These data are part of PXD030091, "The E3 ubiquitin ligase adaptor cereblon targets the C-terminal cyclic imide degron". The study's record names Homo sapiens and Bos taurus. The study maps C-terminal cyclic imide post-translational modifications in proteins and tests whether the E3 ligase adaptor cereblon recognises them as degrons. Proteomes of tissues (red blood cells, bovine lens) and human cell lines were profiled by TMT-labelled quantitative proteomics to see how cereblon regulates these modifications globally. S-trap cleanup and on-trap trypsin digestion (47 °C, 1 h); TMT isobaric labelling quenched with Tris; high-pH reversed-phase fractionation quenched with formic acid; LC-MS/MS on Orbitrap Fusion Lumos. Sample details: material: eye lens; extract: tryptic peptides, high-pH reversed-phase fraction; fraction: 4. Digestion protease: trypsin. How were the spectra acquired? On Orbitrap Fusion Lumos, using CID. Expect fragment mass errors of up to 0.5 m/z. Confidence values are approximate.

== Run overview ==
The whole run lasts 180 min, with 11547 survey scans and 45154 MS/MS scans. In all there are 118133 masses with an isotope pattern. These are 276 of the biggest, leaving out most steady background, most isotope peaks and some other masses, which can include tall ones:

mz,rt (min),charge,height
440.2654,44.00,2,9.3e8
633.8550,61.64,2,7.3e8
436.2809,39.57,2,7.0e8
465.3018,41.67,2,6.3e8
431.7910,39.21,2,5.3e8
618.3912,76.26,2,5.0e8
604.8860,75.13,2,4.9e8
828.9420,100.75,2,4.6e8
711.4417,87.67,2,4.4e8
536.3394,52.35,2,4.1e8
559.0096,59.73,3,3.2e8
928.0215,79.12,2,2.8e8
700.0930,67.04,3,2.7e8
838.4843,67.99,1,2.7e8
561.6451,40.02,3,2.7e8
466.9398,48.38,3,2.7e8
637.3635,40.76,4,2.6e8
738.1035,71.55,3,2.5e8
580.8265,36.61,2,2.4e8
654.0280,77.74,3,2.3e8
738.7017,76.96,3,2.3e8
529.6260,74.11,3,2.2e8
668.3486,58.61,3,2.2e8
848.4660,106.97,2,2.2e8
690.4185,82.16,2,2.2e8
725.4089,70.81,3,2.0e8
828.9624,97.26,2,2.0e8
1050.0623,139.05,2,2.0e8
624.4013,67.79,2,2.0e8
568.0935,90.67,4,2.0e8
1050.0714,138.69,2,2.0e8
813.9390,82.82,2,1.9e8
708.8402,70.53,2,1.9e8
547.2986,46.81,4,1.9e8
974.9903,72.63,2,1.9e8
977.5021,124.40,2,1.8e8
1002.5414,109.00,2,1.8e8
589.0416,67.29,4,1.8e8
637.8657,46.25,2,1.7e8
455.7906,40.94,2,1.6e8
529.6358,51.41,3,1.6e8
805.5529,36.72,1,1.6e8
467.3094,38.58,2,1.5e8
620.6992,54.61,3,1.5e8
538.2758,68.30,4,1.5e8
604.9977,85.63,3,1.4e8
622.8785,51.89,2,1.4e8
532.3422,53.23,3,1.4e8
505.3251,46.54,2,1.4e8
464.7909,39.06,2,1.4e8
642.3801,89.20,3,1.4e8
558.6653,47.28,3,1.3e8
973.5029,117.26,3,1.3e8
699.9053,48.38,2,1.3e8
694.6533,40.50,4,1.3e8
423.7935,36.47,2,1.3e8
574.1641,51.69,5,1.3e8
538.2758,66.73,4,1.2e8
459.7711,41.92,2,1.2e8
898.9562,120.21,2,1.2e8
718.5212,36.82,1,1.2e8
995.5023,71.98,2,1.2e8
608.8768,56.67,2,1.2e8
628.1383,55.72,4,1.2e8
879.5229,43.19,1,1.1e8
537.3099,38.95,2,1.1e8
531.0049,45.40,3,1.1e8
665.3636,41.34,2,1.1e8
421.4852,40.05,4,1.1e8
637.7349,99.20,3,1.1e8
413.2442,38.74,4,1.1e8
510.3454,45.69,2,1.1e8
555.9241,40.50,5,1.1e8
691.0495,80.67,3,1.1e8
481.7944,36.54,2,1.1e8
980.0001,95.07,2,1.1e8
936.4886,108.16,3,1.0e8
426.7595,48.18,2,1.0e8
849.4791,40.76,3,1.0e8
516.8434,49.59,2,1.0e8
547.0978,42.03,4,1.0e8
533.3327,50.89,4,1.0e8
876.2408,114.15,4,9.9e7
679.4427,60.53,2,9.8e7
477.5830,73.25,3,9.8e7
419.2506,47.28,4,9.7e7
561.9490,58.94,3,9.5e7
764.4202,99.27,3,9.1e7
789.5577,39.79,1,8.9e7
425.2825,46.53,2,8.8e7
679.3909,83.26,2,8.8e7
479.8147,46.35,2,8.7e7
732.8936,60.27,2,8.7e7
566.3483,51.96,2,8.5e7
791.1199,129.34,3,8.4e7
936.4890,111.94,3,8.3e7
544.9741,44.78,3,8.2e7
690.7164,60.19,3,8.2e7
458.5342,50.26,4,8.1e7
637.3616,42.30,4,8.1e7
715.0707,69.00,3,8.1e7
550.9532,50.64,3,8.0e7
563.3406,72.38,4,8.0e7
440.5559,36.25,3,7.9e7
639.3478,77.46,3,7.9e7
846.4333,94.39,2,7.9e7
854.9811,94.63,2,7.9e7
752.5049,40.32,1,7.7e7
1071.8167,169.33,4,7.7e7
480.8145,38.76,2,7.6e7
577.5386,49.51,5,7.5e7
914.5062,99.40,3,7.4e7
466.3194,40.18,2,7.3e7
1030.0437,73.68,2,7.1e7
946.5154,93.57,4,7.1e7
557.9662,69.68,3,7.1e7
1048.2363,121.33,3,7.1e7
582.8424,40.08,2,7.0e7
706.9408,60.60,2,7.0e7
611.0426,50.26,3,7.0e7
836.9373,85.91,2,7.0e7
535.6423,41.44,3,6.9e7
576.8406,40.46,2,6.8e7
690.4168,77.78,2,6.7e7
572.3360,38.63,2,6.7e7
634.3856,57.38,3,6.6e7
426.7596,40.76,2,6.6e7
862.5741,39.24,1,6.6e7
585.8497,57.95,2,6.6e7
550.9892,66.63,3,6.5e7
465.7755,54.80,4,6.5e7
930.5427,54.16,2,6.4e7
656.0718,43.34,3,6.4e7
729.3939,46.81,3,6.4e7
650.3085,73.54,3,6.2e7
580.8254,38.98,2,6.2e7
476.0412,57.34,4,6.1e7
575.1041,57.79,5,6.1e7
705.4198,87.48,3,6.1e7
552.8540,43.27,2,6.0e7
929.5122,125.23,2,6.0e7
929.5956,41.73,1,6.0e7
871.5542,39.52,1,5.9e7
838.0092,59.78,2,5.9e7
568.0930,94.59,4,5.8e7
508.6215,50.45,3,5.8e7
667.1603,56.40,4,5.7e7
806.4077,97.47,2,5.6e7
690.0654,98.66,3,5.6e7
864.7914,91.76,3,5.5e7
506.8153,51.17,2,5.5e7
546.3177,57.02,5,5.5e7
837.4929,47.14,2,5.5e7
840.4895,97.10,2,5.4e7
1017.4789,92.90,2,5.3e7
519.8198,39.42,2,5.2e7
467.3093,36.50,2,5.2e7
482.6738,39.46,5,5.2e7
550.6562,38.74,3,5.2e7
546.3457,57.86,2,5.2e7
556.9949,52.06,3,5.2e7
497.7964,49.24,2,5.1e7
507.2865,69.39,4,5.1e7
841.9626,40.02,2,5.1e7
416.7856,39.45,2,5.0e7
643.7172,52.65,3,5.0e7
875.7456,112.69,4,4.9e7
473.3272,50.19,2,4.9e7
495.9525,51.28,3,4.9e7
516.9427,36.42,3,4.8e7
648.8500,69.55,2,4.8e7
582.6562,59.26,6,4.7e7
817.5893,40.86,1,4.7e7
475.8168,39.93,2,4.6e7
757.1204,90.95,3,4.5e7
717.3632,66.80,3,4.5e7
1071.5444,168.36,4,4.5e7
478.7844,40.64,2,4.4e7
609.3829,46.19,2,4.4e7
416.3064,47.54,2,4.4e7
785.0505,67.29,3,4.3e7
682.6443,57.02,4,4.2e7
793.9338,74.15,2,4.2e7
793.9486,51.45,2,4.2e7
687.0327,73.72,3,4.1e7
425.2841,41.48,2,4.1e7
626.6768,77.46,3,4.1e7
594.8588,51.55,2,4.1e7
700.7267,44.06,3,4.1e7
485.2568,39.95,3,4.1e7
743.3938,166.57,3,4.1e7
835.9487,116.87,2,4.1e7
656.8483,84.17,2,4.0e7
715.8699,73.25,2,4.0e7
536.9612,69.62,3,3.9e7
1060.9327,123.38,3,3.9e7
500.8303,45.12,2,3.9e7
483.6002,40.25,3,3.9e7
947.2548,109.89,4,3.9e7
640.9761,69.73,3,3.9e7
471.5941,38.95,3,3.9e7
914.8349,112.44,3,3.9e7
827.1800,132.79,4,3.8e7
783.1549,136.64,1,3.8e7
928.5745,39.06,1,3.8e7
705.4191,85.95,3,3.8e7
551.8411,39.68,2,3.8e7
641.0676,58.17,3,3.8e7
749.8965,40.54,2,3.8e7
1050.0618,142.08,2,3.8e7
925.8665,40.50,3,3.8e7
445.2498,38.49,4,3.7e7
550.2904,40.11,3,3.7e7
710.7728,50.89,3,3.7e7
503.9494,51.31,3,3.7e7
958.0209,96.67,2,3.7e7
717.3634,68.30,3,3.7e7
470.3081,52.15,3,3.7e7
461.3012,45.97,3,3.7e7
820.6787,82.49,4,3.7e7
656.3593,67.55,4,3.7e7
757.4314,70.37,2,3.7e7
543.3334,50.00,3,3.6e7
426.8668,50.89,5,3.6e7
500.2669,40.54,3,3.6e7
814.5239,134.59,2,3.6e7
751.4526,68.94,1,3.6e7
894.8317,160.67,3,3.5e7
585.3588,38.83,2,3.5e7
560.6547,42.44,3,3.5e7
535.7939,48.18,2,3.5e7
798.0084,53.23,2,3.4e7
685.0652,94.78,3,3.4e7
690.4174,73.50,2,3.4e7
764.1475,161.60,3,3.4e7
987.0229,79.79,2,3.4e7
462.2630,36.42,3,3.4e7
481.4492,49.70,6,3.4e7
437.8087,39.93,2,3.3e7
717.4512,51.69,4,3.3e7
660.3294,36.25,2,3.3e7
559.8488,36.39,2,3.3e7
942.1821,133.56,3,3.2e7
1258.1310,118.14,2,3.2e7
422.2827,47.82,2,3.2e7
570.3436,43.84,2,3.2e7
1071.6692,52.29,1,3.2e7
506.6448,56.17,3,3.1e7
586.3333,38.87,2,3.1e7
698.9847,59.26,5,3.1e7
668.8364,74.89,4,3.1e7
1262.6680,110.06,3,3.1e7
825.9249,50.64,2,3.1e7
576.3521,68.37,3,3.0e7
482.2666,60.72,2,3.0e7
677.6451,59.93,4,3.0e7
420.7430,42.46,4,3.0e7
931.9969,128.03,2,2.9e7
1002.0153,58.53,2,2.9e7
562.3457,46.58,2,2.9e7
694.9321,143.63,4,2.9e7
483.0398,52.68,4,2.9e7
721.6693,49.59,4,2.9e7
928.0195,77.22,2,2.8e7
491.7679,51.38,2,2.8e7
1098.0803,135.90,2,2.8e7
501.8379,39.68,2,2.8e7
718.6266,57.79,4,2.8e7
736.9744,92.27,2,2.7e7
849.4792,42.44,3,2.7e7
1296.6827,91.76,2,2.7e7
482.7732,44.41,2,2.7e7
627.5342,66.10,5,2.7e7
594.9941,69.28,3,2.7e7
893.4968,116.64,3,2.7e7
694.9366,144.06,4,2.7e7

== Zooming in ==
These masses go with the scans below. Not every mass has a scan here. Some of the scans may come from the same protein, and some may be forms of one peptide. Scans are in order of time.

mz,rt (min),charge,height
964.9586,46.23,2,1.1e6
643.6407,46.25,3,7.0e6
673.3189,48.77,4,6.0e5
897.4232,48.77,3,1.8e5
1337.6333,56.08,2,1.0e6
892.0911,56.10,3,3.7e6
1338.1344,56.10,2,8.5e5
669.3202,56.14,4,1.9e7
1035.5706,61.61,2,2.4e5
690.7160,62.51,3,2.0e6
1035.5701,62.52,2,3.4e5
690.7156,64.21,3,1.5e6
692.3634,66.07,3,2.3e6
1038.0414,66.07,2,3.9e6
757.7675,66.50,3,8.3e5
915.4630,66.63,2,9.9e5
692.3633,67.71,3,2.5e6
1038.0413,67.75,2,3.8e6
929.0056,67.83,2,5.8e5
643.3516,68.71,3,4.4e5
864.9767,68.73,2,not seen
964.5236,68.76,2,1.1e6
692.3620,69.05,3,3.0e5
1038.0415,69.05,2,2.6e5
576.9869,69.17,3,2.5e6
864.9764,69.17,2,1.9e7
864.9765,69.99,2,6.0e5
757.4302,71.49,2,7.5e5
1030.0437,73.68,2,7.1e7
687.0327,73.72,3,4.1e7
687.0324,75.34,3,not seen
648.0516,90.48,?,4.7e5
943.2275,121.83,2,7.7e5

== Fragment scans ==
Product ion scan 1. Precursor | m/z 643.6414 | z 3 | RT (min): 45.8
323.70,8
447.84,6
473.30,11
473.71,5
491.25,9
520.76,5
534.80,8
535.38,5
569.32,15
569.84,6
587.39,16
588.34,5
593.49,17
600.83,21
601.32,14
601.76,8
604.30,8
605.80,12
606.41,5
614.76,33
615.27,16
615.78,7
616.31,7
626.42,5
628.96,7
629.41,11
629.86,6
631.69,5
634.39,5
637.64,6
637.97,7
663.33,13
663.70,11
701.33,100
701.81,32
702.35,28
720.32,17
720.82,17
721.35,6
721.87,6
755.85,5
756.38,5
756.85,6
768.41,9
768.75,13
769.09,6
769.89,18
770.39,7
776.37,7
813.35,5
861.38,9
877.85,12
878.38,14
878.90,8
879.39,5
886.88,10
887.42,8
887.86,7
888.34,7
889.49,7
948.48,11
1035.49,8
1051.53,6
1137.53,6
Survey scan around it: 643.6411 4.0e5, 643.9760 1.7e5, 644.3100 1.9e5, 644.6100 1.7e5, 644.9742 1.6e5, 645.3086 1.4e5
Proposed peptides:
1. (tmt)-RMEFTSSC(cam)PNVSER (confidence 0.99)
Ions assigned:
  323.70 b3++
  447.84 b5++
  473.30 y4-NH3
  491.25 b6++
  534.80 b7++
  587.39 y5-NH3
  588.34 y5-NH3 isotope
  604.30 y5
  605.80 b8-H2O++
  614.76 b8++
  629.41 b3-NH3
  663.33 b9++
  701.33 y6
  720.82 b10++
  769.89 b11++
  861.38 y7
  878.38 b13++
  948.48 y8
  1035.49 y9

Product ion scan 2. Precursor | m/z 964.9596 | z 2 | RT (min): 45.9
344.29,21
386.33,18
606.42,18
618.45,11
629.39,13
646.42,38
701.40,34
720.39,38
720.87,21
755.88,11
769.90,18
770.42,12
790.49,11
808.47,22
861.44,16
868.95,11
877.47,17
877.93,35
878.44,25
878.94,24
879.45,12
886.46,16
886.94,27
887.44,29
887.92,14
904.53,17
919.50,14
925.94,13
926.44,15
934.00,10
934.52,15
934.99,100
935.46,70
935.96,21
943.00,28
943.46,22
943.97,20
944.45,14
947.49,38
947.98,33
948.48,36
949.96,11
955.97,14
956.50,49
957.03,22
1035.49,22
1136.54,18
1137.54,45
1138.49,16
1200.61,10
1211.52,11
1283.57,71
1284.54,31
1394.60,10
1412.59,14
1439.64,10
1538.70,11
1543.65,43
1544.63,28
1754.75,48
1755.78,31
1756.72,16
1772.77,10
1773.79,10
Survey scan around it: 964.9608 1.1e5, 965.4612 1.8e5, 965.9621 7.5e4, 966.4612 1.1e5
Same neutral mass as scan 1, in a different charge state and at about the same time. Shared peaks include scan 1's b10++, b11++, b13++, y6, y7, y8 and y9.
Proposed peptides:
1. (tmt)-RMEFTSSC(cam)PNVSER (confidence 0.99)
Ions assigned:
  386.33 b1
  618.45 a3
  629.39 b3-NH3
  646.42 b3
  701.40 y6
  720.39 b10++
  769.90 b11++
  861.44 y7
  877.47 b5-NH3
  877.93 b13++
  948.48 y8
  955.97 p-H2O++
  1035.49 y9
  1136.54 y10
  1200.61 a8
  1211.52 b8-NH3
  1283.57 y11
  1284.54 y11 isotope
  1394.60 y12-H2O
  1412.59 y12
  1439.64 b10
  1538.70 b11
  1543.65 y13
  1544.63 y13 isotope
  1754.75 b13
  1755.78 b13 isotope

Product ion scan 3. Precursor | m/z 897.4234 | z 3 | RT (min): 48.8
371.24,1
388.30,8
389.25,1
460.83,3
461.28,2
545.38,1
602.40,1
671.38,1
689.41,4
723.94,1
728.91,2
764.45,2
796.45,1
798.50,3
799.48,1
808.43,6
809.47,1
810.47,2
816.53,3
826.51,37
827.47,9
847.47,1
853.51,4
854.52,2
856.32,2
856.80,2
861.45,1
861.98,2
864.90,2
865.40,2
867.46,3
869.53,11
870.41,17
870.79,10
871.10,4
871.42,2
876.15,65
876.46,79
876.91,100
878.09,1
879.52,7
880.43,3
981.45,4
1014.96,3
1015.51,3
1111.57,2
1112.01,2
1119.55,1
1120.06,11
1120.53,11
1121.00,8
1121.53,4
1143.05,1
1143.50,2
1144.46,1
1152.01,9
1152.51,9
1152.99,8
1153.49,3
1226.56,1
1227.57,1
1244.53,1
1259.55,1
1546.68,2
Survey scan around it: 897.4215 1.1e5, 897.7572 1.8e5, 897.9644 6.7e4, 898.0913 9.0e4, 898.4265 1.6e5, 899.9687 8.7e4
Proposed peptides:
1. (tmt)-RM(ox)EFTSSC(cam)PNVSERNFDNVR (confidence 0.90)
Ions assigned:
  388.30 y3
  389.25 y3 isotope
  460.83 y7++
  764.45 y6
  876.91 b13-H2O++
  1014.96 y17++
  1152.51 b17++

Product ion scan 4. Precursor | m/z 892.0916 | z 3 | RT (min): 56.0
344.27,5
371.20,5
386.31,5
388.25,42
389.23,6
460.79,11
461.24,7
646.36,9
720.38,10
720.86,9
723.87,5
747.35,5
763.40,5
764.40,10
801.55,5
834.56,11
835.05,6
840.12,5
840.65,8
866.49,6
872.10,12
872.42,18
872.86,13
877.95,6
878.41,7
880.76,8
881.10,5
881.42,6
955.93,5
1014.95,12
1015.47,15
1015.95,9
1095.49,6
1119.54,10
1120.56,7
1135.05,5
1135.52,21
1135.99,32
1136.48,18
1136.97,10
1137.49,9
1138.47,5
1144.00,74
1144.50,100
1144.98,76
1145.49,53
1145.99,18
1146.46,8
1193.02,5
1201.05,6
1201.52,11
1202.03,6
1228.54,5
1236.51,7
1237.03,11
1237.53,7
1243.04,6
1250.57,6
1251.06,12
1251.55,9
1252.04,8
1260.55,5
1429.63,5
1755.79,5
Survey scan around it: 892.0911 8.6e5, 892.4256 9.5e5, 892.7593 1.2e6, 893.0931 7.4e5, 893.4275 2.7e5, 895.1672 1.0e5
Compared with scan 3, this peptide measures about 16.00 Da lighter. Recurring here: that scan's y3, y6, y7++ and y17++. Shifted by that mass, divided by the ion's charge: scan 3's b17++ to 1144.50.
Proposed peptides:
1. (tmt)-RMEFTSSC(cam)PNVSERNFDNVR (confidence 0.99)
Ions assigned:
  371.20 y3-NH3
  386.31 b1
  388.25 y3
  389.23 y3 isotope
  460.79 y7++
  646.36 b3
  720.38 b10++ or y18+++
  723.87 y12++
  747.35 y6-NH3
  764.40 y6
  866.49 a5
  877.95 b13++
  955.93 b14++
  1014.95 y17++
  1119.54 y9-NH3
  1120.56 y9-NH3 isotope
  1135.05 b17-H2O++
  1135.99 y19-H2O++ or b17-NH3++
  1144.50 b17++
  1144.98 y19++
  1201.52 b18++
  1228.54 b8
  1251.06 b19++

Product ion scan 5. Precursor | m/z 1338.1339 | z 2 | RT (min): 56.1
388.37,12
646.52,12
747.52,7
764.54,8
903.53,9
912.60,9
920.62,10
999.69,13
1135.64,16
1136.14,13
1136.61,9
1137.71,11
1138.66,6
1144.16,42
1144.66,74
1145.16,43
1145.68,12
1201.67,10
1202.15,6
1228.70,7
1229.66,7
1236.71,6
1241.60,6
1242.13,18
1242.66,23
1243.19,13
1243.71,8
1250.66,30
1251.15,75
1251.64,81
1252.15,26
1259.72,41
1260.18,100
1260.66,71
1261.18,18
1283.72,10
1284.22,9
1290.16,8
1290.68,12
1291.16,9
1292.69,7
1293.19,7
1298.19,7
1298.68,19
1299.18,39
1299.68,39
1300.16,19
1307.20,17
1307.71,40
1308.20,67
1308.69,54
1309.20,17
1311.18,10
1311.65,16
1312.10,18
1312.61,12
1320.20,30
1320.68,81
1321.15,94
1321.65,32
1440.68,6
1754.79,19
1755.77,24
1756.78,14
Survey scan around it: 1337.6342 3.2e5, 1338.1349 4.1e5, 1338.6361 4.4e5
Proposed peptides:
1. (tmt)-RMEFTSSC(cam)PNVSERNFDNVR as its M+1 isotope (confidence 0.75)
Ions assigned:
  388.37 y3
  646.52 b3
  747.52 y6-NH3
  764.54 y6
  903.53 y7-NH3
  920.62 y7
  1144.16 b17++
  1145.16 y19++
  1228.70 b8
  1229.66 b8 isotope
  1241.60 b19-H2O++
  1250.66 b19++
  1307.71 b9-H2O
  1308.69 b9-NH3
  1754.79 b13
  1755.77 b13 isotope

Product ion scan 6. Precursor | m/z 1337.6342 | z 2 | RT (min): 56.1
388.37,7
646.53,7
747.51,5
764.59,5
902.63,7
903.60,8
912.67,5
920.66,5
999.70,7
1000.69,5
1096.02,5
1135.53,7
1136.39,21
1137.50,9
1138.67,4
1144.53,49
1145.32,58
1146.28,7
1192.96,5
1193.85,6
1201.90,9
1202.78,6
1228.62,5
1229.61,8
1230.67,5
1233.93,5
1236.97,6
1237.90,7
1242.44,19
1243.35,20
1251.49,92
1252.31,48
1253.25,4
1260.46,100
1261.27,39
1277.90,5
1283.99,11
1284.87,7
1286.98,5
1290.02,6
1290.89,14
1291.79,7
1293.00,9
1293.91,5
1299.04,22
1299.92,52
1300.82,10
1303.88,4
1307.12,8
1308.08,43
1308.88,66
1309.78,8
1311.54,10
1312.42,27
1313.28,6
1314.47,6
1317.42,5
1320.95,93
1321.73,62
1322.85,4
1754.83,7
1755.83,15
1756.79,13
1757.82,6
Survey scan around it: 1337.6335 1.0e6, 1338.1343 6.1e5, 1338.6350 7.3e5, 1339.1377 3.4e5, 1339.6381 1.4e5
Same neutral mass as scan 4, in a different charge state and at about the same time. The peaks in common include scan 4's b3, b8, y3, y6 and y19++.
Proposed peptides:
1. (tmt)-RMEFTSSC(cam)PNVSERNFDNVR (confidence 0.90)
Ions assigned:
  388.37 y3
  646.53 b3
  764.59 y6
  920.66 y7
  1136.39 y9
  1137.50 y9 isotope
  1145.32 y19++
  1228.62 b8
  1754.83 b13

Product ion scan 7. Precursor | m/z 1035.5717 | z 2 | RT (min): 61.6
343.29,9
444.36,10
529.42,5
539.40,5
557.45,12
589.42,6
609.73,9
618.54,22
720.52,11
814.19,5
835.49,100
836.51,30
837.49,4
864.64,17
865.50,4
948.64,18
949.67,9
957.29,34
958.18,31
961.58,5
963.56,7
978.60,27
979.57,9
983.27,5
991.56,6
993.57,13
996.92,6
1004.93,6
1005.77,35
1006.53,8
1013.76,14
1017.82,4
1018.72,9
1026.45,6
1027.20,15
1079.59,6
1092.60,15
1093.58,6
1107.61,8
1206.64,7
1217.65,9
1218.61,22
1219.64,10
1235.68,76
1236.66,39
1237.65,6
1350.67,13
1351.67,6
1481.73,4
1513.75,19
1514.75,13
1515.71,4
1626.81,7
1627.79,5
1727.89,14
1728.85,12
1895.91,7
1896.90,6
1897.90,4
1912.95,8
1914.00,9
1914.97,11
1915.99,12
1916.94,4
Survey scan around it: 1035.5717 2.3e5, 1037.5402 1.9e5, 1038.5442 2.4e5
Proposed peptides:
1. (tmt)-ITIYDQENFQGK(tmt)R (confidence 0.99)
Ions assigned:
  343.29 b1
  444.36 b2
  529.42 a3
  539.40 b3-H2O
  557.45 b3
  589.42 y3
  618.54 y8++
  720.52 b4
  814.19 y11++
  835.49 b5
  836.51 b5 isotope
  864.64 y5 or y12++
  948.64 b12++
  961.58 y6-NH3
  963.56 b6
  978.60 y6
  979.57 y6 isotope
  1092.60 b7
  1093.58 b7 isotope
  1107.61 y7
  1206.64 b8
  1217.65 y8-H2O
  1218.61 y8-NH3
  1219.64 y8-NH3 isotope
  1235.68 y8
  1236.66 y8 isotope
  1350.67 y9
  1351.67 y9 isotope
  1481.73 b10
  1513.75 y10
  1514.75 y10 isotope
  1626.81 y11
  1627.79 y11 isotope
  1727.89 y12
  1728.85 y12 isotope
  1895.91 b12
  1896.90 b12 isotope

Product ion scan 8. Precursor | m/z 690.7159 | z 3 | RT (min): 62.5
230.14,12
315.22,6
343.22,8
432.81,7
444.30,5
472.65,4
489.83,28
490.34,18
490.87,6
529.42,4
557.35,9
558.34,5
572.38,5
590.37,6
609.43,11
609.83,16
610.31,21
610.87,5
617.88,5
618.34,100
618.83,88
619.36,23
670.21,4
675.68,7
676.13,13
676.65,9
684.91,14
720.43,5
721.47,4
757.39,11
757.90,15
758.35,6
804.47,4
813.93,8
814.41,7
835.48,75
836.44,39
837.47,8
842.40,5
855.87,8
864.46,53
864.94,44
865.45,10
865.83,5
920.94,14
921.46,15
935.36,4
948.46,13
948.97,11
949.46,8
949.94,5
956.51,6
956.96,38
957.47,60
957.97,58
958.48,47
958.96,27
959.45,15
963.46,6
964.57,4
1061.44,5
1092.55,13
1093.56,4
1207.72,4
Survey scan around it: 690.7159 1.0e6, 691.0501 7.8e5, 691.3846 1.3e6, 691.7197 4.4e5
Same neutral mass as scan 7, at another charge. The peaks in common include that scan's b3, b4, b5, b6, b7, b12++, y8++ and y11++.
Proposed peptides:
1. (tmt)-ITIYDQENFQGK(tmt)R (confidence 0.99)
Ions assigned:
  315.22 a1
  343.22 b1
  432.81 y5++
  444.30 b2
  489.83 y6++
  529.42 a3
  557.35 b3
  572.38 y3-NH3
  609.43 y8-H2O++
  618.34 y8++
  676.13 y9++
  684.91 p-H2O+++
  720.43 b4
  757.39 y10++
  813.93 y11++
  835.48 b5
  836.44 b5 isotope
  864.94 y12++
  948.46 b12++
  963.46 b6
  964.57 b6 isotope
  1092.55 b7
  1093.56 b7 isotope

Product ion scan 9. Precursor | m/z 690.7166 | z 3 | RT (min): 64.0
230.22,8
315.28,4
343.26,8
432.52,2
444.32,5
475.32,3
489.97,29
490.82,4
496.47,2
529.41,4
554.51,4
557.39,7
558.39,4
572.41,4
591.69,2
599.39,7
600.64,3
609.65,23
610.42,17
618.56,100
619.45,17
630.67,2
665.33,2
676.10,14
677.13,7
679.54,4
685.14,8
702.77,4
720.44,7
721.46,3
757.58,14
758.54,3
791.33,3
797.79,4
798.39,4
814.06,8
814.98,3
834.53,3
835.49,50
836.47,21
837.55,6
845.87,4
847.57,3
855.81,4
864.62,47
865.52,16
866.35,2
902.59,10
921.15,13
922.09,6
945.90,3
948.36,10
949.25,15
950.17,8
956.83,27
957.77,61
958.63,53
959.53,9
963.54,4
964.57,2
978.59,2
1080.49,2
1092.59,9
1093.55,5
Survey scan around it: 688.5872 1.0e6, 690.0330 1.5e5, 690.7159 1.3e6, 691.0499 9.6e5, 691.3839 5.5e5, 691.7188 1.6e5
The same neutral mass as scan 7, at another charge, but 2 min later. Shared peaks include scan 7's b4, b5, b6, b7, b12++, y6, y8++ and y11++.
Proposed peptides:
1. (tmt)-ITIYDQENFQGK(tmt)R (confidence 0.99)
Ions assigned:
  315.28 a1
  343.26 b1
  444.32 b2
  489.97 y6++
  529.41 a3
  554.51 y7++
  557.39 b3
  572.41 y3-NH3
  618.56 y8++
  676.10 y9++
  720.44 b4
  721.46 b4 isotope
  757.58 y10++
  814.06 y11++
  835.49 b5
  836.47 b5 isotope
  864.62 y5 or y12++
  948.36 b12++
  963.54 b6
  964.57 b6 isotope
  978.59 y6
  1092.59 b7
  1093.55 b7 isotope

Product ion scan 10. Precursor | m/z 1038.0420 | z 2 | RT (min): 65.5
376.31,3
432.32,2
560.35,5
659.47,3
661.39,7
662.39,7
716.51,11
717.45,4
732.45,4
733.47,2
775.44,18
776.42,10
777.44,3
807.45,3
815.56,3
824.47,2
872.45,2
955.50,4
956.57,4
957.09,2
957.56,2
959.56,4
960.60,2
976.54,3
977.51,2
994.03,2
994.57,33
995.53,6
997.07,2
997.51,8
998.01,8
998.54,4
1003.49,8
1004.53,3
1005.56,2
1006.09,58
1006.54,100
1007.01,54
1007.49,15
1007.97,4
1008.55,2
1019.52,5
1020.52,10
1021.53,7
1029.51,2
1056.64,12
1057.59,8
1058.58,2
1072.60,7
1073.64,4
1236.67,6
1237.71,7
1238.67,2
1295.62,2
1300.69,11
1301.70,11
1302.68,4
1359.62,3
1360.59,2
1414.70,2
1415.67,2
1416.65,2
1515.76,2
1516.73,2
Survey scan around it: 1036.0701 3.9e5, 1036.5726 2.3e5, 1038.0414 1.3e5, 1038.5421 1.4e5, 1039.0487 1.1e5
Proposed peptides:
1. (tmt)-MAQTNPM(ox)PGSVGPWK(tmt) (confidence 0.90)
Ions assigned:
  376.31 y1
  432.32 b2
  560.35 b3
  659.47 y3
  661.39 b4
  716.51 y4
  717.45 y4 isotope
  775.44 b5
  776.42 b5 isotope
  815.56 y5
  872.45 b6
  959.56 y7
  960.60 y7 isotope
  1019.52 b7
  1056.64 y8
  1057.59 y8 isotope
  1300.69 y10
  1301.70 y10 isotope
  1359.62 b11
  1360.59 b11 isotope
  1414.70 y11
  1415.67 y11 isotope
  1416.65 b12

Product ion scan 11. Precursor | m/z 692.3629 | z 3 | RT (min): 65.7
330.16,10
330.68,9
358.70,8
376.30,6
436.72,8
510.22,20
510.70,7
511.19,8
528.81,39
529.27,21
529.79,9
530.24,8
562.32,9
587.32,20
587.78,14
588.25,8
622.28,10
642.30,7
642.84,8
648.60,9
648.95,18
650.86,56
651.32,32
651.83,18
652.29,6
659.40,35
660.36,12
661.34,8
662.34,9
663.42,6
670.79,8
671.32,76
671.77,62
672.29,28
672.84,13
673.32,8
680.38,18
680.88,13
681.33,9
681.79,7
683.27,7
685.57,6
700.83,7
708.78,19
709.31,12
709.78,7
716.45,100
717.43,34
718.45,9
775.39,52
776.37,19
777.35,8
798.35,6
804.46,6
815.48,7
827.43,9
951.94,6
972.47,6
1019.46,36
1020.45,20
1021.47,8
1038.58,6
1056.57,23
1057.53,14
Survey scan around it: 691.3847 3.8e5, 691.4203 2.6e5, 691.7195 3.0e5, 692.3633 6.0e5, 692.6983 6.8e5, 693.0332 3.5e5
The same neutral mass as scan 10, at another charge and at about the same time. Shared peaks include that scan's b5, b7, y1, y3, y4, y5 and y8.
Proposed peptides:
1. (tmt)-MAQTNPM(ox)PGSVGPWK(tmt) (confidence 0.98)
Ions assigned:
  330.16 y3++
  358.70 y4++
  376.30 y1
  510.22 b7++
  528.81 y8++
  562.32 y2
  587.32 b9++
  650.86 y10++
  659.40 y3
  660.36 y3 isotope
  671.32 b11-H2O++
  680.38 b11++
  708.78 b12++
  716.45 y4
  717.43 y4 isotope
  775.39 b5
  776.37 b5 isotope
  815.48 y5
  1019.46 b7
  1020.45 b7 isotope
  1038.58 y8-H2O
  1056.57 y8
  1057.53 y8 isotope

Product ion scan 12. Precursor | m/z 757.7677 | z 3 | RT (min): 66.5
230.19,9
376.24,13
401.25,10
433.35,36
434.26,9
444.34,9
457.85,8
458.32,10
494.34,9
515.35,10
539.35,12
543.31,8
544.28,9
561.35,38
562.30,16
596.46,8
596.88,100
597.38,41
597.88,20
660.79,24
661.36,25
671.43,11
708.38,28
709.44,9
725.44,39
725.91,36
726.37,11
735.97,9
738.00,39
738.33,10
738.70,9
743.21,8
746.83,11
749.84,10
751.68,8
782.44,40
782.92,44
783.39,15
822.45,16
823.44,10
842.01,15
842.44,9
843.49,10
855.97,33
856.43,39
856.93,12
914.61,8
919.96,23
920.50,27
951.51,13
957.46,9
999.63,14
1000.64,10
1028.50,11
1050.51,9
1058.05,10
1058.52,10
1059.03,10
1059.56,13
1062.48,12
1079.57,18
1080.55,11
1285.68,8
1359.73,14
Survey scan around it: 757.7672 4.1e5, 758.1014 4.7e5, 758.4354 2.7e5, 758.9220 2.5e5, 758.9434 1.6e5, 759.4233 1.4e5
Proposed peptides:
1. (tmt)-K(tmt)ITIYDQENFQGK(tmt) (confidence 0.99)
Ions assigned:
  376.24 y1
  401.25 b3++
  433.35 y2
  434.26 y2 isotope
  458.32 b4++
  539.35 b5++
  543.31 y3-H2O
  544.28 y3-NH3
  561.35 y3
  562.30 y3 isotope
  596.88 b6++
  661.36 b7++
  708.38 y4
  709.44 y4 isotope
  725.44 b8++
  735.97 y10++
  782.92 b9++
  822.45 y5
  823.44 y5 isotope
  856.43 b10++
  914.61 b4
  920.50 b11++
  951.51 y6
  1079.57 y7
  1080.55 y7 isotope

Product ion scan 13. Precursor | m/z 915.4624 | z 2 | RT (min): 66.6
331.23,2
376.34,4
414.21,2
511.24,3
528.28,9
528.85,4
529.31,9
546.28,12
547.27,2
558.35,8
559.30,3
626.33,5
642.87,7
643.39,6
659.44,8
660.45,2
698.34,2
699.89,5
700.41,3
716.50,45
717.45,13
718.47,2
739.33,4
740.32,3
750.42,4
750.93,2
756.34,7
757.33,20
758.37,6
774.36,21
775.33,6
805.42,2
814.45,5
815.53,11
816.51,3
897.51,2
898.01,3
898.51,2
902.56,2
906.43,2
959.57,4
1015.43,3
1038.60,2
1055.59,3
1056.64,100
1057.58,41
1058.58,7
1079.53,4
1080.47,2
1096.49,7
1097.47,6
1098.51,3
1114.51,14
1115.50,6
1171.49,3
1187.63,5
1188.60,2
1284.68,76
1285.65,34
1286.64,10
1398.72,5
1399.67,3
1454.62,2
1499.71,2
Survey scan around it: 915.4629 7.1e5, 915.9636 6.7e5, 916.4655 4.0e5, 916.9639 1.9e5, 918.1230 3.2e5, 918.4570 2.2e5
Compared with scan 11, the neutral mass is about 245.16 Da lighter. Shared peaks include scan 11's y1, y3, y4, y5, y8 and y8++. Shifted by that mass: scan 11's b7 to 774.36.
Proposed peptides:
1. MAQTNPMPGSVGPWK(tmt) (confidence 0.99)
Ions assigned:
  331.23 b3
  376.34 y1
  414.21 b4-H2O
  528.28 b5-H2O
  528.85 y8++
  546.28 b5
  547.27 b5 isotope
  626.33 b6-NH3
  642.87 y10++
  643.39 b6
  659.44 y3
  660.45 y3 isotope
  699.89 y11++
  716.50 y4
  717.45 y4 isotope
  750.42 y12++
  756.34 b7-H2O
  757.33 b7-NH3
  758.37 b7-NH3 isotope
  774.36 b7
  775.33 b7 isotope
  814.45 y13++
  815.53 y5
  816.51 y5 isotope
  902.56 y6
  959.57 y7
  1015.43 b10
  1038.60 y8-H2O
  1056.64 y8
  1057.58 y8 isotope
  1096.49 b11-H2O
  1114.51 b11
  1115.50 b11 isotope
  1171.49 b12
  1187.63 y9
  1188.60 y9 isotope
  1284.68 y10
  1285.65 y10 isotope
  1398.72 y11
  1399.67 y11 isotope
  1454.62 b14

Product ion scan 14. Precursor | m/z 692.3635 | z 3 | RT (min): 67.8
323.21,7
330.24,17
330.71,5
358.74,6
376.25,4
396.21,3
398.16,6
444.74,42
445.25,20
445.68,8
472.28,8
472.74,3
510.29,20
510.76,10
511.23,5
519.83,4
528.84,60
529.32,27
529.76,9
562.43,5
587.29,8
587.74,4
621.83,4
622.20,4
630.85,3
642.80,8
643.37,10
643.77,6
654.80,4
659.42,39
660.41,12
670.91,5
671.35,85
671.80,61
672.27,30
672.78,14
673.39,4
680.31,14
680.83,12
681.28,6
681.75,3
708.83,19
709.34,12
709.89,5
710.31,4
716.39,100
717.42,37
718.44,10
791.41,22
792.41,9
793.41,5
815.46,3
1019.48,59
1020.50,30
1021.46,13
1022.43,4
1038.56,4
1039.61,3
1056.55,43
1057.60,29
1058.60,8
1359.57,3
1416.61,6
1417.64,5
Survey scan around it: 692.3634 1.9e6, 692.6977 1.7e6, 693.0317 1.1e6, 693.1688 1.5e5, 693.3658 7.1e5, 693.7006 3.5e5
The same neutral mass as scan 10, in a different charge state, but 2 min later. A modification may sit on another residue here, which would move the fragments between the two sites. Recurring here: that scan's b7, b11, b12, y1, y3, y4, y5 and y8.
Proposed peptides:
1. (tmt)-M(ox)AQTNPMPGSVGPWK(tmt) (confidence 0.99)
Ions assigned:
  330.24 y3++
  358.74 y4++
  376.25 y1
  444.74 b6++
  510.29 b7++
  519.83 y8-H2O++
  528.84 y8++
  562.43 y2
  587.29 b9++
  621.83 b10-H2O++
  630.85 b10++
  642.80 y10++
  659.42 y3
  660.41 y3 isotope
  671.35 b11-H2O++
  680.31 b11++
  708.83 b12++
  716.39 y4
  717.42 y4 isotope
  791.41 b5
  792.41 b5 isotope
  815.46 y5
  1019.48 b7
  1020.50 b7 isotope
  1038.56 y8-H2O
  1056.55 y8
  1057.60 y8 isotope
  1359.57 b11
  1416.61 b12
  1417.64 b12 isotope

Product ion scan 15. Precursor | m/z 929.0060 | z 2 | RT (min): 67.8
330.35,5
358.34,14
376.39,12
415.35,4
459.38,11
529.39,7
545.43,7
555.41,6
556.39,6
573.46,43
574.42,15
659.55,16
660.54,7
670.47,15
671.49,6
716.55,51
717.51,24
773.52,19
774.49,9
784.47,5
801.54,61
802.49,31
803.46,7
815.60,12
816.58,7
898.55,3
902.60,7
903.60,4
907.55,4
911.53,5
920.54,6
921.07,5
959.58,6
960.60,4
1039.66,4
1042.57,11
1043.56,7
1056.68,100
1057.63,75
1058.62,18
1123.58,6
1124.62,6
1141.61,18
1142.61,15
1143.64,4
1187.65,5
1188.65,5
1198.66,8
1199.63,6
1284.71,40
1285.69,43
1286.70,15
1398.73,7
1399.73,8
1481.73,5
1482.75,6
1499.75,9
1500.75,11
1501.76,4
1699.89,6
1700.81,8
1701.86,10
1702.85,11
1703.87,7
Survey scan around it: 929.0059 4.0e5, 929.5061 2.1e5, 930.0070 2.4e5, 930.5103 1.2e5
Compared with scan 13, this peptide measures about 27.09 Da heavier. Recurring here: scan 13's y4, y5, y6, y7, y8, y9, y10 and y11. Shifted by that mass: that scan's b3 to 358.34 (b1 here), b5 to 573.46 (b3 here), b6 to 670.47 (b4 here), b7 to 801.54 (b5 here), b10 to 1042.57 (b8 here).
Proposed peptides:
1. (tmt)-QTNPMPGSVGPWK(tmt) (confidence 0.99)
Ions assigned:
  330.35 a1
  358.34 b1
  376.39 y1
  459.38 b2
  555.41 b3-H2O
  556.39 b3-NH3
  573.46 b3
  574.42 b3 isotope
  659.55 y3
  660.54 y3 isotope
  670.47 b4
  671.49 b4 isotope
  716.55 y4
  717.51 y4 isotope
  773.52 a5
  784.47 b5-NH3
  801.54 b5
  802.49 b5 isotope
  815.60 y5
  816.58 y5 isotope
  898.55 b6
  902.60 y6
  903.60 y6 isotope
  959.58 y7
  960.60 y7 isotope
  1039.66 y8-NH3
  1042.57 b8
  1043.56 b8 isotope
  1056.68 y8
  1057.63 y8 isotope
  1123.58 b9-H2O
  1141.61 b9
  1142.61 b9 isotope
  1187.65 y9
  1198.66 b10
  1199.63 b10 isotope
  1284.71 y10
  1398.73 y11
  1499.75 y12

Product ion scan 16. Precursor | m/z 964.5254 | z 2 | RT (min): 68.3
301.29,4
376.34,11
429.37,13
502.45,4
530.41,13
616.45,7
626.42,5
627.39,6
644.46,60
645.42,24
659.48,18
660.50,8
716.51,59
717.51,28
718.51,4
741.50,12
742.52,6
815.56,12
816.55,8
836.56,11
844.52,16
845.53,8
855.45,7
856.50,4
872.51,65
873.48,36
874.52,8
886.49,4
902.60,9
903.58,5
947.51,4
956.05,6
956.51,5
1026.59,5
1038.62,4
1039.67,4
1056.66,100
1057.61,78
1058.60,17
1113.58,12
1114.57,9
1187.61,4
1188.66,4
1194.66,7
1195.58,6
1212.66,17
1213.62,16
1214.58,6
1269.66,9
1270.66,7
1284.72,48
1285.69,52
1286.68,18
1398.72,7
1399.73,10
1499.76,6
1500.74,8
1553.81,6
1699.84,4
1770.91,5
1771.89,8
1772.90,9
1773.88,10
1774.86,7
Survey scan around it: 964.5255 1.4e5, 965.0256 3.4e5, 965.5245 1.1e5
Compared with scan 15, the neutral mass is about 71.04 Da heavier. Shared peaks include scan 15's y4, y5, y6, y8, y9, y10, y11 and y12. Moved by the same mass: scan 15's b1 to 429.37 (b2 here), b2 to 530.41 (b3 here), b3 to 644.46 (b4 here), b4 to 741.50 (b5 here), b5 to 872.51 (b6 here).
Proposed peptides:
1. (tmt)-AQTNPMPGSVGPWK(tmt) (confidence 0.99)
Ions assigned:
  301.29 b1
  376.34 y1
  429.37 b2
  502.45 a3
  530.41 b3
  616.45 a4
  626.42 b4-H2O
  627.39 b4-NH3
  644.46 b4
  645.42 b4 isotope
  659.48 y3
  660.50 y3 isotope
  716.51 y4
  717.51 y4 isotope
  741.50 b5
  742.52 b5 isotope
  815.56 y5
  816.55 y5 isotope
  844.52 a6
  855.45 b6-NH3
  856.50 b6-NH3 isotope
  872.51 b6
  873.48 b6 isotope
  902.60 y6
  903.58 y6 isotope
  1026.59 b8
  1038.62 y8-H2O
  1056.66 y8
  1057.61 y8 isotope
  1113.58 b9
  1114.57 b9 isotope
  1187.61 y9
  1194.66 b10-H2O
  1212.66 b10
  1213.62 b10 isotope
  1269.66 b11
  1270.66 b11 isotope
  1284.72 y10
  1398.72 y11
  1499.76 y12

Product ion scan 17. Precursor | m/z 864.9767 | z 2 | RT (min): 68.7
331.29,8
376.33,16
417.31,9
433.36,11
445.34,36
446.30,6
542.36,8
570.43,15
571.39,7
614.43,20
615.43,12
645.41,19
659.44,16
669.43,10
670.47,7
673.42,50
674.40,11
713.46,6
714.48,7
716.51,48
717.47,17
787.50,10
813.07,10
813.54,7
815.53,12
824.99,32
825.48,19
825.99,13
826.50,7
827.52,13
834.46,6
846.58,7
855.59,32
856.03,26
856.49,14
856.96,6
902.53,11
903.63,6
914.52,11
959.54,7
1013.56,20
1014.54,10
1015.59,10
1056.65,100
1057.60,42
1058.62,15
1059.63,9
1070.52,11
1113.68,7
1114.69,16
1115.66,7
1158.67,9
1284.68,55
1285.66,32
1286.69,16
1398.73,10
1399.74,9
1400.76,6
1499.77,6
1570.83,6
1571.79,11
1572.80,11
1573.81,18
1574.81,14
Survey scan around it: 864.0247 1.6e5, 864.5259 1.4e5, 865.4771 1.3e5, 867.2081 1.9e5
Relative to scan 13, this peptide measures about 100.97 Da lighter. Shared peaks include that scan's y3, y4, y5, y6, y7, y8, y10 and y11. Moved by the same mass: scan 13's b5 to 445.34 (b2 here), b6 to 542.36 (b3 here), b7 to 673.42 (b4 here), b10 to 914.52 (b7 here), b11 to 1013.56 (b8 here).
Proposed peptides:
1. (tmt)-TNPMPGSVGPWK(tmt) (confidence 0.99)
Ions assigned:
  331.29 b1
  376.33 y1
  417.31 a2
  445.34 b2
  446.30 b2 isotope
  542.36 b3
  645.41 a4
  659.44 y3
  673.42 b4
  674.40 b4 isotope
  716.51 y4
  717.47 y4 isotope
  815.53 y5
  827.52 b6
  855.59 p-H2O++
  902.53 y6
  903.63 y6 isotope
  914.52 b7
  959.54 y7
  1013.56 b8
  1014.54 b8 isotope
  1056.65 y8
  1057.60 y8 isotope
  1070.52 b9
  1284.68 y10
  1285.66 y10 isotope
  1398.73 y11
  1399.74 y11 isotope

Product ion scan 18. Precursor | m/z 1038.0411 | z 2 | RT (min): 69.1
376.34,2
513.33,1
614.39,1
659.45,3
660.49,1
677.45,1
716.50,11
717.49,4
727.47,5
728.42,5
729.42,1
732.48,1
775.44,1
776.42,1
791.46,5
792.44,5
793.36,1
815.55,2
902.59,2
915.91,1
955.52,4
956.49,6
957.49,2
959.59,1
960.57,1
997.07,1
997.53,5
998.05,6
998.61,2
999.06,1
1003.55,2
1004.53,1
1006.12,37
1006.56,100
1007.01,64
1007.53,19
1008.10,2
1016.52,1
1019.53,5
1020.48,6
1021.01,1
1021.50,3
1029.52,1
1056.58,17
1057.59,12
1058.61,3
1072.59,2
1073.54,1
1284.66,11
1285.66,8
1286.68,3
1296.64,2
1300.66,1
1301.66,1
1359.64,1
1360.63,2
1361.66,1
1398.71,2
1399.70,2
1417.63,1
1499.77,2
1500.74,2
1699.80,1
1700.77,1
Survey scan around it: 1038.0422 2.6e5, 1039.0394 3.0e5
The same neutral mass as scan 11, in a different charge state, but 3 min later. A modification may sit on another residue here, which would move the fragments between the two sites. The peaks in common include that scan's b7, y1, y4, y5 and y8.
Proposed peptides:
1. (tmt)-M(ox)AQTNPMPGSVGPWK(tmt) (confidence 0.90)
Ions assigned:
  376.34 y1
  716.50 y4
  717.49 y4 isotope
  791.46 b5
  815.55 y5
  902.59 y6
  1019.53 b7
  1056.58 y8
  1057.59 y8 isotope
  1284.66 y10
  1285.66 y10 isotope

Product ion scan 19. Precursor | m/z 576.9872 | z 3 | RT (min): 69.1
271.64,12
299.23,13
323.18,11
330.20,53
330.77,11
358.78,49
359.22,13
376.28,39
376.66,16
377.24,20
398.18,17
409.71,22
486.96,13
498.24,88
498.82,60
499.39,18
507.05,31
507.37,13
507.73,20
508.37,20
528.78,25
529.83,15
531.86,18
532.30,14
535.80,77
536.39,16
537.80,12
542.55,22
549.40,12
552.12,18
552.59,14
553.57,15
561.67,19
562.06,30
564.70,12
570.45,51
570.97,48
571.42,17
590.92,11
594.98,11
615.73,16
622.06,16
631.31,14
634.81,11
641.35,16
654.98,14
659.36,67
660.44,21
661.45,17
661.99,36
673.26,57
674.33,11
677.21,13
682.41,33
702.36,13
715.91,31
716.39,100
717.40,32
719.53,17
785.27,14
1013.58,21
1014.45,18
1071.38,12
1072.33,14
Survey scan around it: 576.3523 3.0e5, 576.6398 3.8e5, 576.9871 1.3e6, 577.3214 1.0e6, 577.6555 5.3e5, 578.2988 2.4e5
Same neutral mass as scan 17, in a different charge state and at about the same time. The peaks in common include scan 17's b4, b8, y1, y3 and y4.
Proposed peptides:
1. (tmt)-TNPMPGSVGPWK(tmt) (confidence 0.99)
Ions assigned:
  330.20 y3++
  358.78 y4++
  376.28 y1
  498.24 b8-H2O++
  507.05 b8++
  528.78 y8++
  535.80 b9++
  562.06 y2
  570.97 p-H2O+++
  641.35 y3-H2O
  659.36 y3
  660.44 y3 isotope
  673.26 b4
  674.33 b4 isotope
  716.39 y4
  717.40 y4 isotope
  1013.58 b8

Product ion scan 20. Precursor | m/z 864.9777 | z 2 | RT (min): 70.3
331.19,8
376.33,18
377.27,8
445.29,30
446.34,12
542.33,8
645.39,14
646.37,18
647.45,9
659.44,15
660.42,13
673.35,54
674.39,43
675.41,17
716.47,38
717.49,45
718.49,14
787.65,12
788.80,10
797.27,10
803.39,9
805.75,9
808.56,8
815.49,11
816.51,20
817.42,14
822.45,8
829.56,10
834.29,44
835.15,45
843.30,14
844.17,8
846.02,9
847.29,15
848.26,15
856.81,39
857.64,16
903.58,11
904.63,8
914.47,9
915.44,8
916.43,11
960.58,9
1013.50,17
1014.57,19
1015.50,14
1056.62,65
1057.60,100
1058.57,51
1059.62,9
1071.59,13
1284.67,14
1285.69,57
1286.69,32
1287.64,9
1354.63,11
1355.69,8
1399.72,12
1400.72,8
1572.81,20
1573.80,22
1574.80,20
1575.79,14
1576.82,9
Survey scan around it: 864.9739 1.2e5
The same neutral mass as scan 19, in a different charge state. Shared peaks include that scan's b4, b8, y1, y3 and y4.
Proposed peptides:
1. (tmt)-TNPMPGSVGPWK(tmt) (confidence 0.99)
Ions assigned:
  331.19 b1
  376.33 y1
  445.29 b2
  446.34 b2 isotope
  542.33 b3
  645.39 a4
  659.44 y3
  673.35 b4
  716.47 y4
  815.49 y5
  856.81 p-NH3++
  914.47 b7
  1013.50 b8
  1056.62 y8
  1284.67 y10

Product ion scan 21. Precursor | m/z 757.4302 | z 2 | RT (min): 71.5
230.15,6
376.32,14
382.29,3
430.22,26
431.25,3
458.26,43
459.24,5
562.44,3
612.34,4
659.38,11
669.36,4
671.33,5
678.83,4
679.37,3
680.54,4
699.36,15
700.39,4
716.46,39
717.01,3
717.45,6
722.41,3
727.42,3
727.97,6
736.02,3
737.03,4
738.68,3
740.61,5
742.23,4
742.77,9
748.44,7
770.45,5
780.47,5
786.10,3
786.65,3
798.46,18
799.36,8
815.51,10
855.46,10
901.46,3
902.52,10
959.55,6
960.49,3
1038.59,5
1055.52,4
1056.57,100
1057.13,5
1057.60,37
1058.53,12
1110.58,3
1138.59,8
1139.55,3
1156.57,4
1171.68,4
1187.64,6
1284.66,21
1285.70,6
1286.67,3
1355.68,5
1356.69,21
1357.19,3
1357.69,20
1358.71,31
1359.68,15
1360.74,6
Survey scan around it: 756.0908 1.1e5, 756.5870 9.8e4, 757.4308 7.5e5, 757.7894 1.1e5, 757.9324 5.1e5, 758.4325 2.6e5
Relative to scan 17, the neutral mass is about 215.09 Da lighter. Recurring here: that scan's y1, y3, y4, y5, y6, y7 and y8. Moved by the same mass: scan 17's b4 to 458.26 (b2 here), b6 to 612.34 (b4 here), b7 to 699.36 (b5 here), b8 to 798.46 (b6 here), b9 to 855.46 (b7 here).
Proposed peptides:
1. (tmt)-PMPGSVGPWK(tmt) (confidence 0.99)
Ions assigned:
  376.32 y1
  430.22 a2
  458.26 b2
  459.24 b2 isotope
  562.44 y2
  612.34 b4
  659.38 y3
  671.33 a5
  699.36 b5
  700.39 b5 isotope
  716.46 y4
  748.44 p-H2O++
  770.45 a6
  780.47 b6-H2O
  798.46 b6
  799.36 b6 isotope
  815.51 y5
  855.46 b7
  902.52 y6
  959.55 y7
  960.49 y7 isotope
  1038.59 y8-H2O
  1056.57 y8
  1110.58 a9
  1138.59 b9
  1139.55 b9 isotope
  1187.64 y9

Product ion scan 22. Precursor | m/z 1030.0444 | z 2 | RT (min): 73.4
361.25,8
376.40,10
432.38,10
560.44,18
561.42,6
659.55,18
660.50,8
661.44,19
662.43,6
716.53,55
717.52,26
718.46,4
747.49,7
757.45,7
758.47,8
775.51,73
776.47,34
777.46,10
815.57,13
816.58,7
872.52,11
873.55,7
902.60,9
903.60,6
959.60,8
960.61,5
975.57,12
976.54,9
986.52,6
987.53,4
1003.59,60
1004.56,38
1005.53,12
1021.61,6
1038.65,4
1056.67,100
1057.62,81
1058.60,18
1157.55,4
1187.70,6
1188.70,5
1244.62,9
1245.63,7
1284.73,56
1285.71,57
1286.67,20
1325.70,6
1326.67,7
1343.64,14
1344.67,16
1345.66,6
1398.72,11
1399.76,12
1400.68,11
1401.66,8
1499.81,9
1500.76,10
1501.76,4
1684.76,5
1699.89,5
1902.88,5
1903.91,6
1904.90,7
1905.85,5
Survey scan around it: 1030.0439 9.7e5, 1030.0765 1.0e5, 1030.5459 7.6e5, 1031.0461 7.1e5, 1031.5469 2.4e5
Compared with scan 13, the neutral mass is about 229.16 Da heavier. Shared peaks include that scan's y4, y5, y6, y7, y8, y9, y10 and y11. Moved by the same mass: that scan's b3 to 560.44, b5 to 775.51, b6 to 872.52, b7 to 1003.59, b10 to 1244.62.
Proposed peptides:
1. (tmt)-MAQTNPMPGSVGPWK(tmt) (confidence 0.99)
Ions assigned:
  361.25 b1
  376.40 y1
  432.38 b2
  560.44 b3
  561.42 b3 isotope
  659.55 y3
  660.50 y3 isotope
  661.44 b4
  662.43 b4 isotope
  716.53 y4
  717.52 y4 isotope
  747.49 a5
  757.45 b5-H2O
  758.47 b5-NH3
  775.51 b5
  776.47 b5 isotope
  815.57 y5
  816.58 y5 isotope
  872.52 b6
  873.55 b6 isotope
  902.60 y6
  903.60 y6 isotope
  959.60 y7
  960.61 y7 isotope
  975.57 a7
  986.52 b7-NH3
  987.53 b7-NH3 isotope
  1003.59 b7
  1004.56 b7 isotope
  1038.65 y8-H2O
  1056.67 y8
  1057.62 y8 isotope
  1157.55 b9
  1187.70 y9
  1188.70 y9 isotope
  1244.62 b10
  1245.63 b10 isotope
  1284.73 y10
  1285.71 y10 isotope
  1325.70 b11-H2O
  1326.67 b11-NH3
  1343.64 b11
  1398.72 y11
  1399.76 y11 isotope
  1499.81 y12

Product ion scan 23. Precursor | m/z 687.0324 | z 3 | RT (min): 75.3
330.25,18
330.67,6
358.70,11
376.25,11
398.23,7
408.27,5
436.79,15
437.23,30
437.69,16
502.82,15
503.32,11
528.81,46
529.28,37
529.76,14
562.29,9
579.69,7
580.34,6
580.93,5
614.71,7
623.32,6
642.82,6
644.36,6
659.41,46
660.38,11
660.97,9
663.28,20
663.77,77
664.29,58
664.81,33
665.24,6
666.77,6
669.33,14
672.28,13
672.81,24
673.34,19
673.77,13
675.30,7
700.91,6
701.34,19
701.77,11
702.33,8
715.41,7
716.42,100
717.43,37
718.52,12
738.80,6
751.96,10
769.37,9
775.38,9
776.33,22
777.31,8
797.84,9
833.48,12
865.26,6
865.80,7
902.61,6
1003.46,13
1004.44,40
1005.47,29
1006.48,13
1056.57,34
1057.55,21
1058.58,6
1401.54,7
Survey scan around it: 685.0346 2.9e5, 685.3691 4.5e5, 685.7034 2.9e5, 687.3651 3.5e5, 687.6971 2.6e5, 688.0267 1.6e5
Same neutral mass as scan 22, in a different charge state, but 2 min later. Recurring here: that scan's b5, b7, y1, y3, y4, y6 and y8.
Proposed peptides:
1. (tmt)-MAQTNPMPGSVGPWK(tmt) (confidence 0.99)
Ions assigned:
  330.25 y3++
  358.70 y4++
  376.25 y1
  408.27 y5++
  436.79 b6++
  528.81 y8++
  562.29 y2
  642.82 y10++
  644.36 b4-NH3
  659.41 y3
  660.38 y3 isotope
  663.28 b11-H2O++
  672.81 b11++
  701.34 b12++
  716.42 y4
  717.43 y4 isotope
  775.38 b5
  833.48 b14-H2O++
  902.61 y6
  1003.46 b7
  1056.57 y8
  1057.55 y8 isotope

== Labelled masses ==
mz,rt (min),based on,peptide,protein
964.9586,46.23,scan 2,(tmt)-RMEFTSSC(cam)PNVSER,CRYBA1
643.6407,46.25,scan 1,(tmt)-RMEFTSSC(cam)PNVSER,CRYBA1
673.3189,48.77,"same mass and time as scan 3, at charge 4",(tmt)-RM(ox)EFTSSC(cam)PNVSERNFDNVR,CRYBA1
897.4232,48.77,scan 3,(tmt)-RM(ox)EFTSSC(cam)PNVSERNFDNVR,CRYBA1
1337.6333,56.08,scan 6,(tmt)-RMEFTSSC(cam)PNVSERNFDNVR,CRYBA1
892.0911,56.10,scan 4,(tmt)-RMEFTSSC(cam)PNVSERNFDNVR,CRYBA1
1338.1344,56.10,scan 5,(tmt)-RMEFTSSC(cam)PNVSERNFDNVR as its M+1 isotope (uncertain),"CRYBA1, if the peptide is right"
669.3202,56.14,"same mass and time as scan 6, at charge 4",(tmt)-RMEFTSSC(cam)PNVSERNFDNVR,CRYBA1
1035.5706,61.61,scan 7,(tmt)-ITIYDQENFQGK(tmt)R,CRYBA1
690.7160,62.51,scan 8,(tmt)-ITIYDQENFQGK(tmt)R,CRYBA1
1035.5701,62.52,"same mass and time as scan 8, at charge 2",(tmt)-ITIYDQENFQGK(tmt)R,CRYBA1
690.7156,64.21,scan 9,(tmt)-ITIYDQENFQGK(tmt)R,CRYBA1
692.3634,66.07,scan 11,(tmt)-MAQTNPM(ox)PGSVGPWK(tmt),CRYBA1
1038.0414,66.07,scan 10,(tmt)-MAQTNPM(ox)PGSVGPWK(tmt),CRYBA1
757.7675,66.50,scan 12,(tmt)-K(tmt)ITIYDQENFQGK(tmt),CRYBA1
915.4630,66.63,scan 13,MAQTNPMPGSVGPWK(tmt),CRYBA1
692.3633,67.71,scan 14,(tmt)-M(ox)AQTNPMPGSVGPWK(tmt),CRYBA1
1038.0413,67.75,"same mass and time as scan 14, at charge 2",(tmt)-M(ox)AQTNPMPGSVGPWK(tmt),CRYBA1
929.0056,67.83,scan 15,(tmt)-QTNPMPGSVGPWK(tmt),CRYBA1
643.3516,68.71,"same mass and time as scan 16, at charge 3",(tmt)-AQTNPMPGSVGPWK(tmt),CRYBA1
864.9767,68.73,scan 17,(tmt)-TNPMPGSVGPWK(tmt),CRYBA1
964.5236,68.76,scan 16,(tmt)-AQTNPMPGSVGPWK(tmt),CRYBA1
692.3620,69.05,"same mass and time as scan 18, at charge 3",(tmt)-M(ox)AQTNPMPGSVGPWK(tmt),CRYBA1
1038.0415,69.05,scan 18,(tmt)-M(ox)AQTNPMPGSVGPWK(tmt),CRYBA1
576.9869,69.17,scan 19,(tmt)-TNPMPGSVGPWK(tmt),CRYBA1
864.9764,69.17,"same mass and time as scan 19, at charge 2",(tmt)-TNPMPGSVGPWK(tmt),CRYBA1
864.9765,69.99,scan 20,(tmt)-TNPMPGSVGPWK(tmt),CRYBA1
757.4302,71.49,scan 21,(tmt)-PMPGSVGPWK(tmt),CRYBA1
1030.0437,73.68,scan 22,(tmt)-MAQTNPMPGSVGPWK(tmt),CRYBA1
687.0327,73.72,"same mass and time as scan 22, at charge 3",(tmt)-MAQTNPMPGSVGPWK(tmt),CRYBA1
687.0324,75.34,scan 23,(tmt)-MAQTNPMPGSVGPWK(tmt),CRYBA1
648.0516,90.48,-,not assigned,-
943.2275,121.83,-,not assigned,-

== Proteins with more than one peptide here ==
- Scans 1, 2, 3, 4, 6, 7, 8, 9, 10, 11, 12, 13, 14, 15, 16, 17, 18, 19, 20, 21, 22 and 23: 9 peptides of Beta-crystallin A3 (CRYBA1, P11843). These scans cover residues 18-64 of its 215 residues. Scan 5 may belong here too.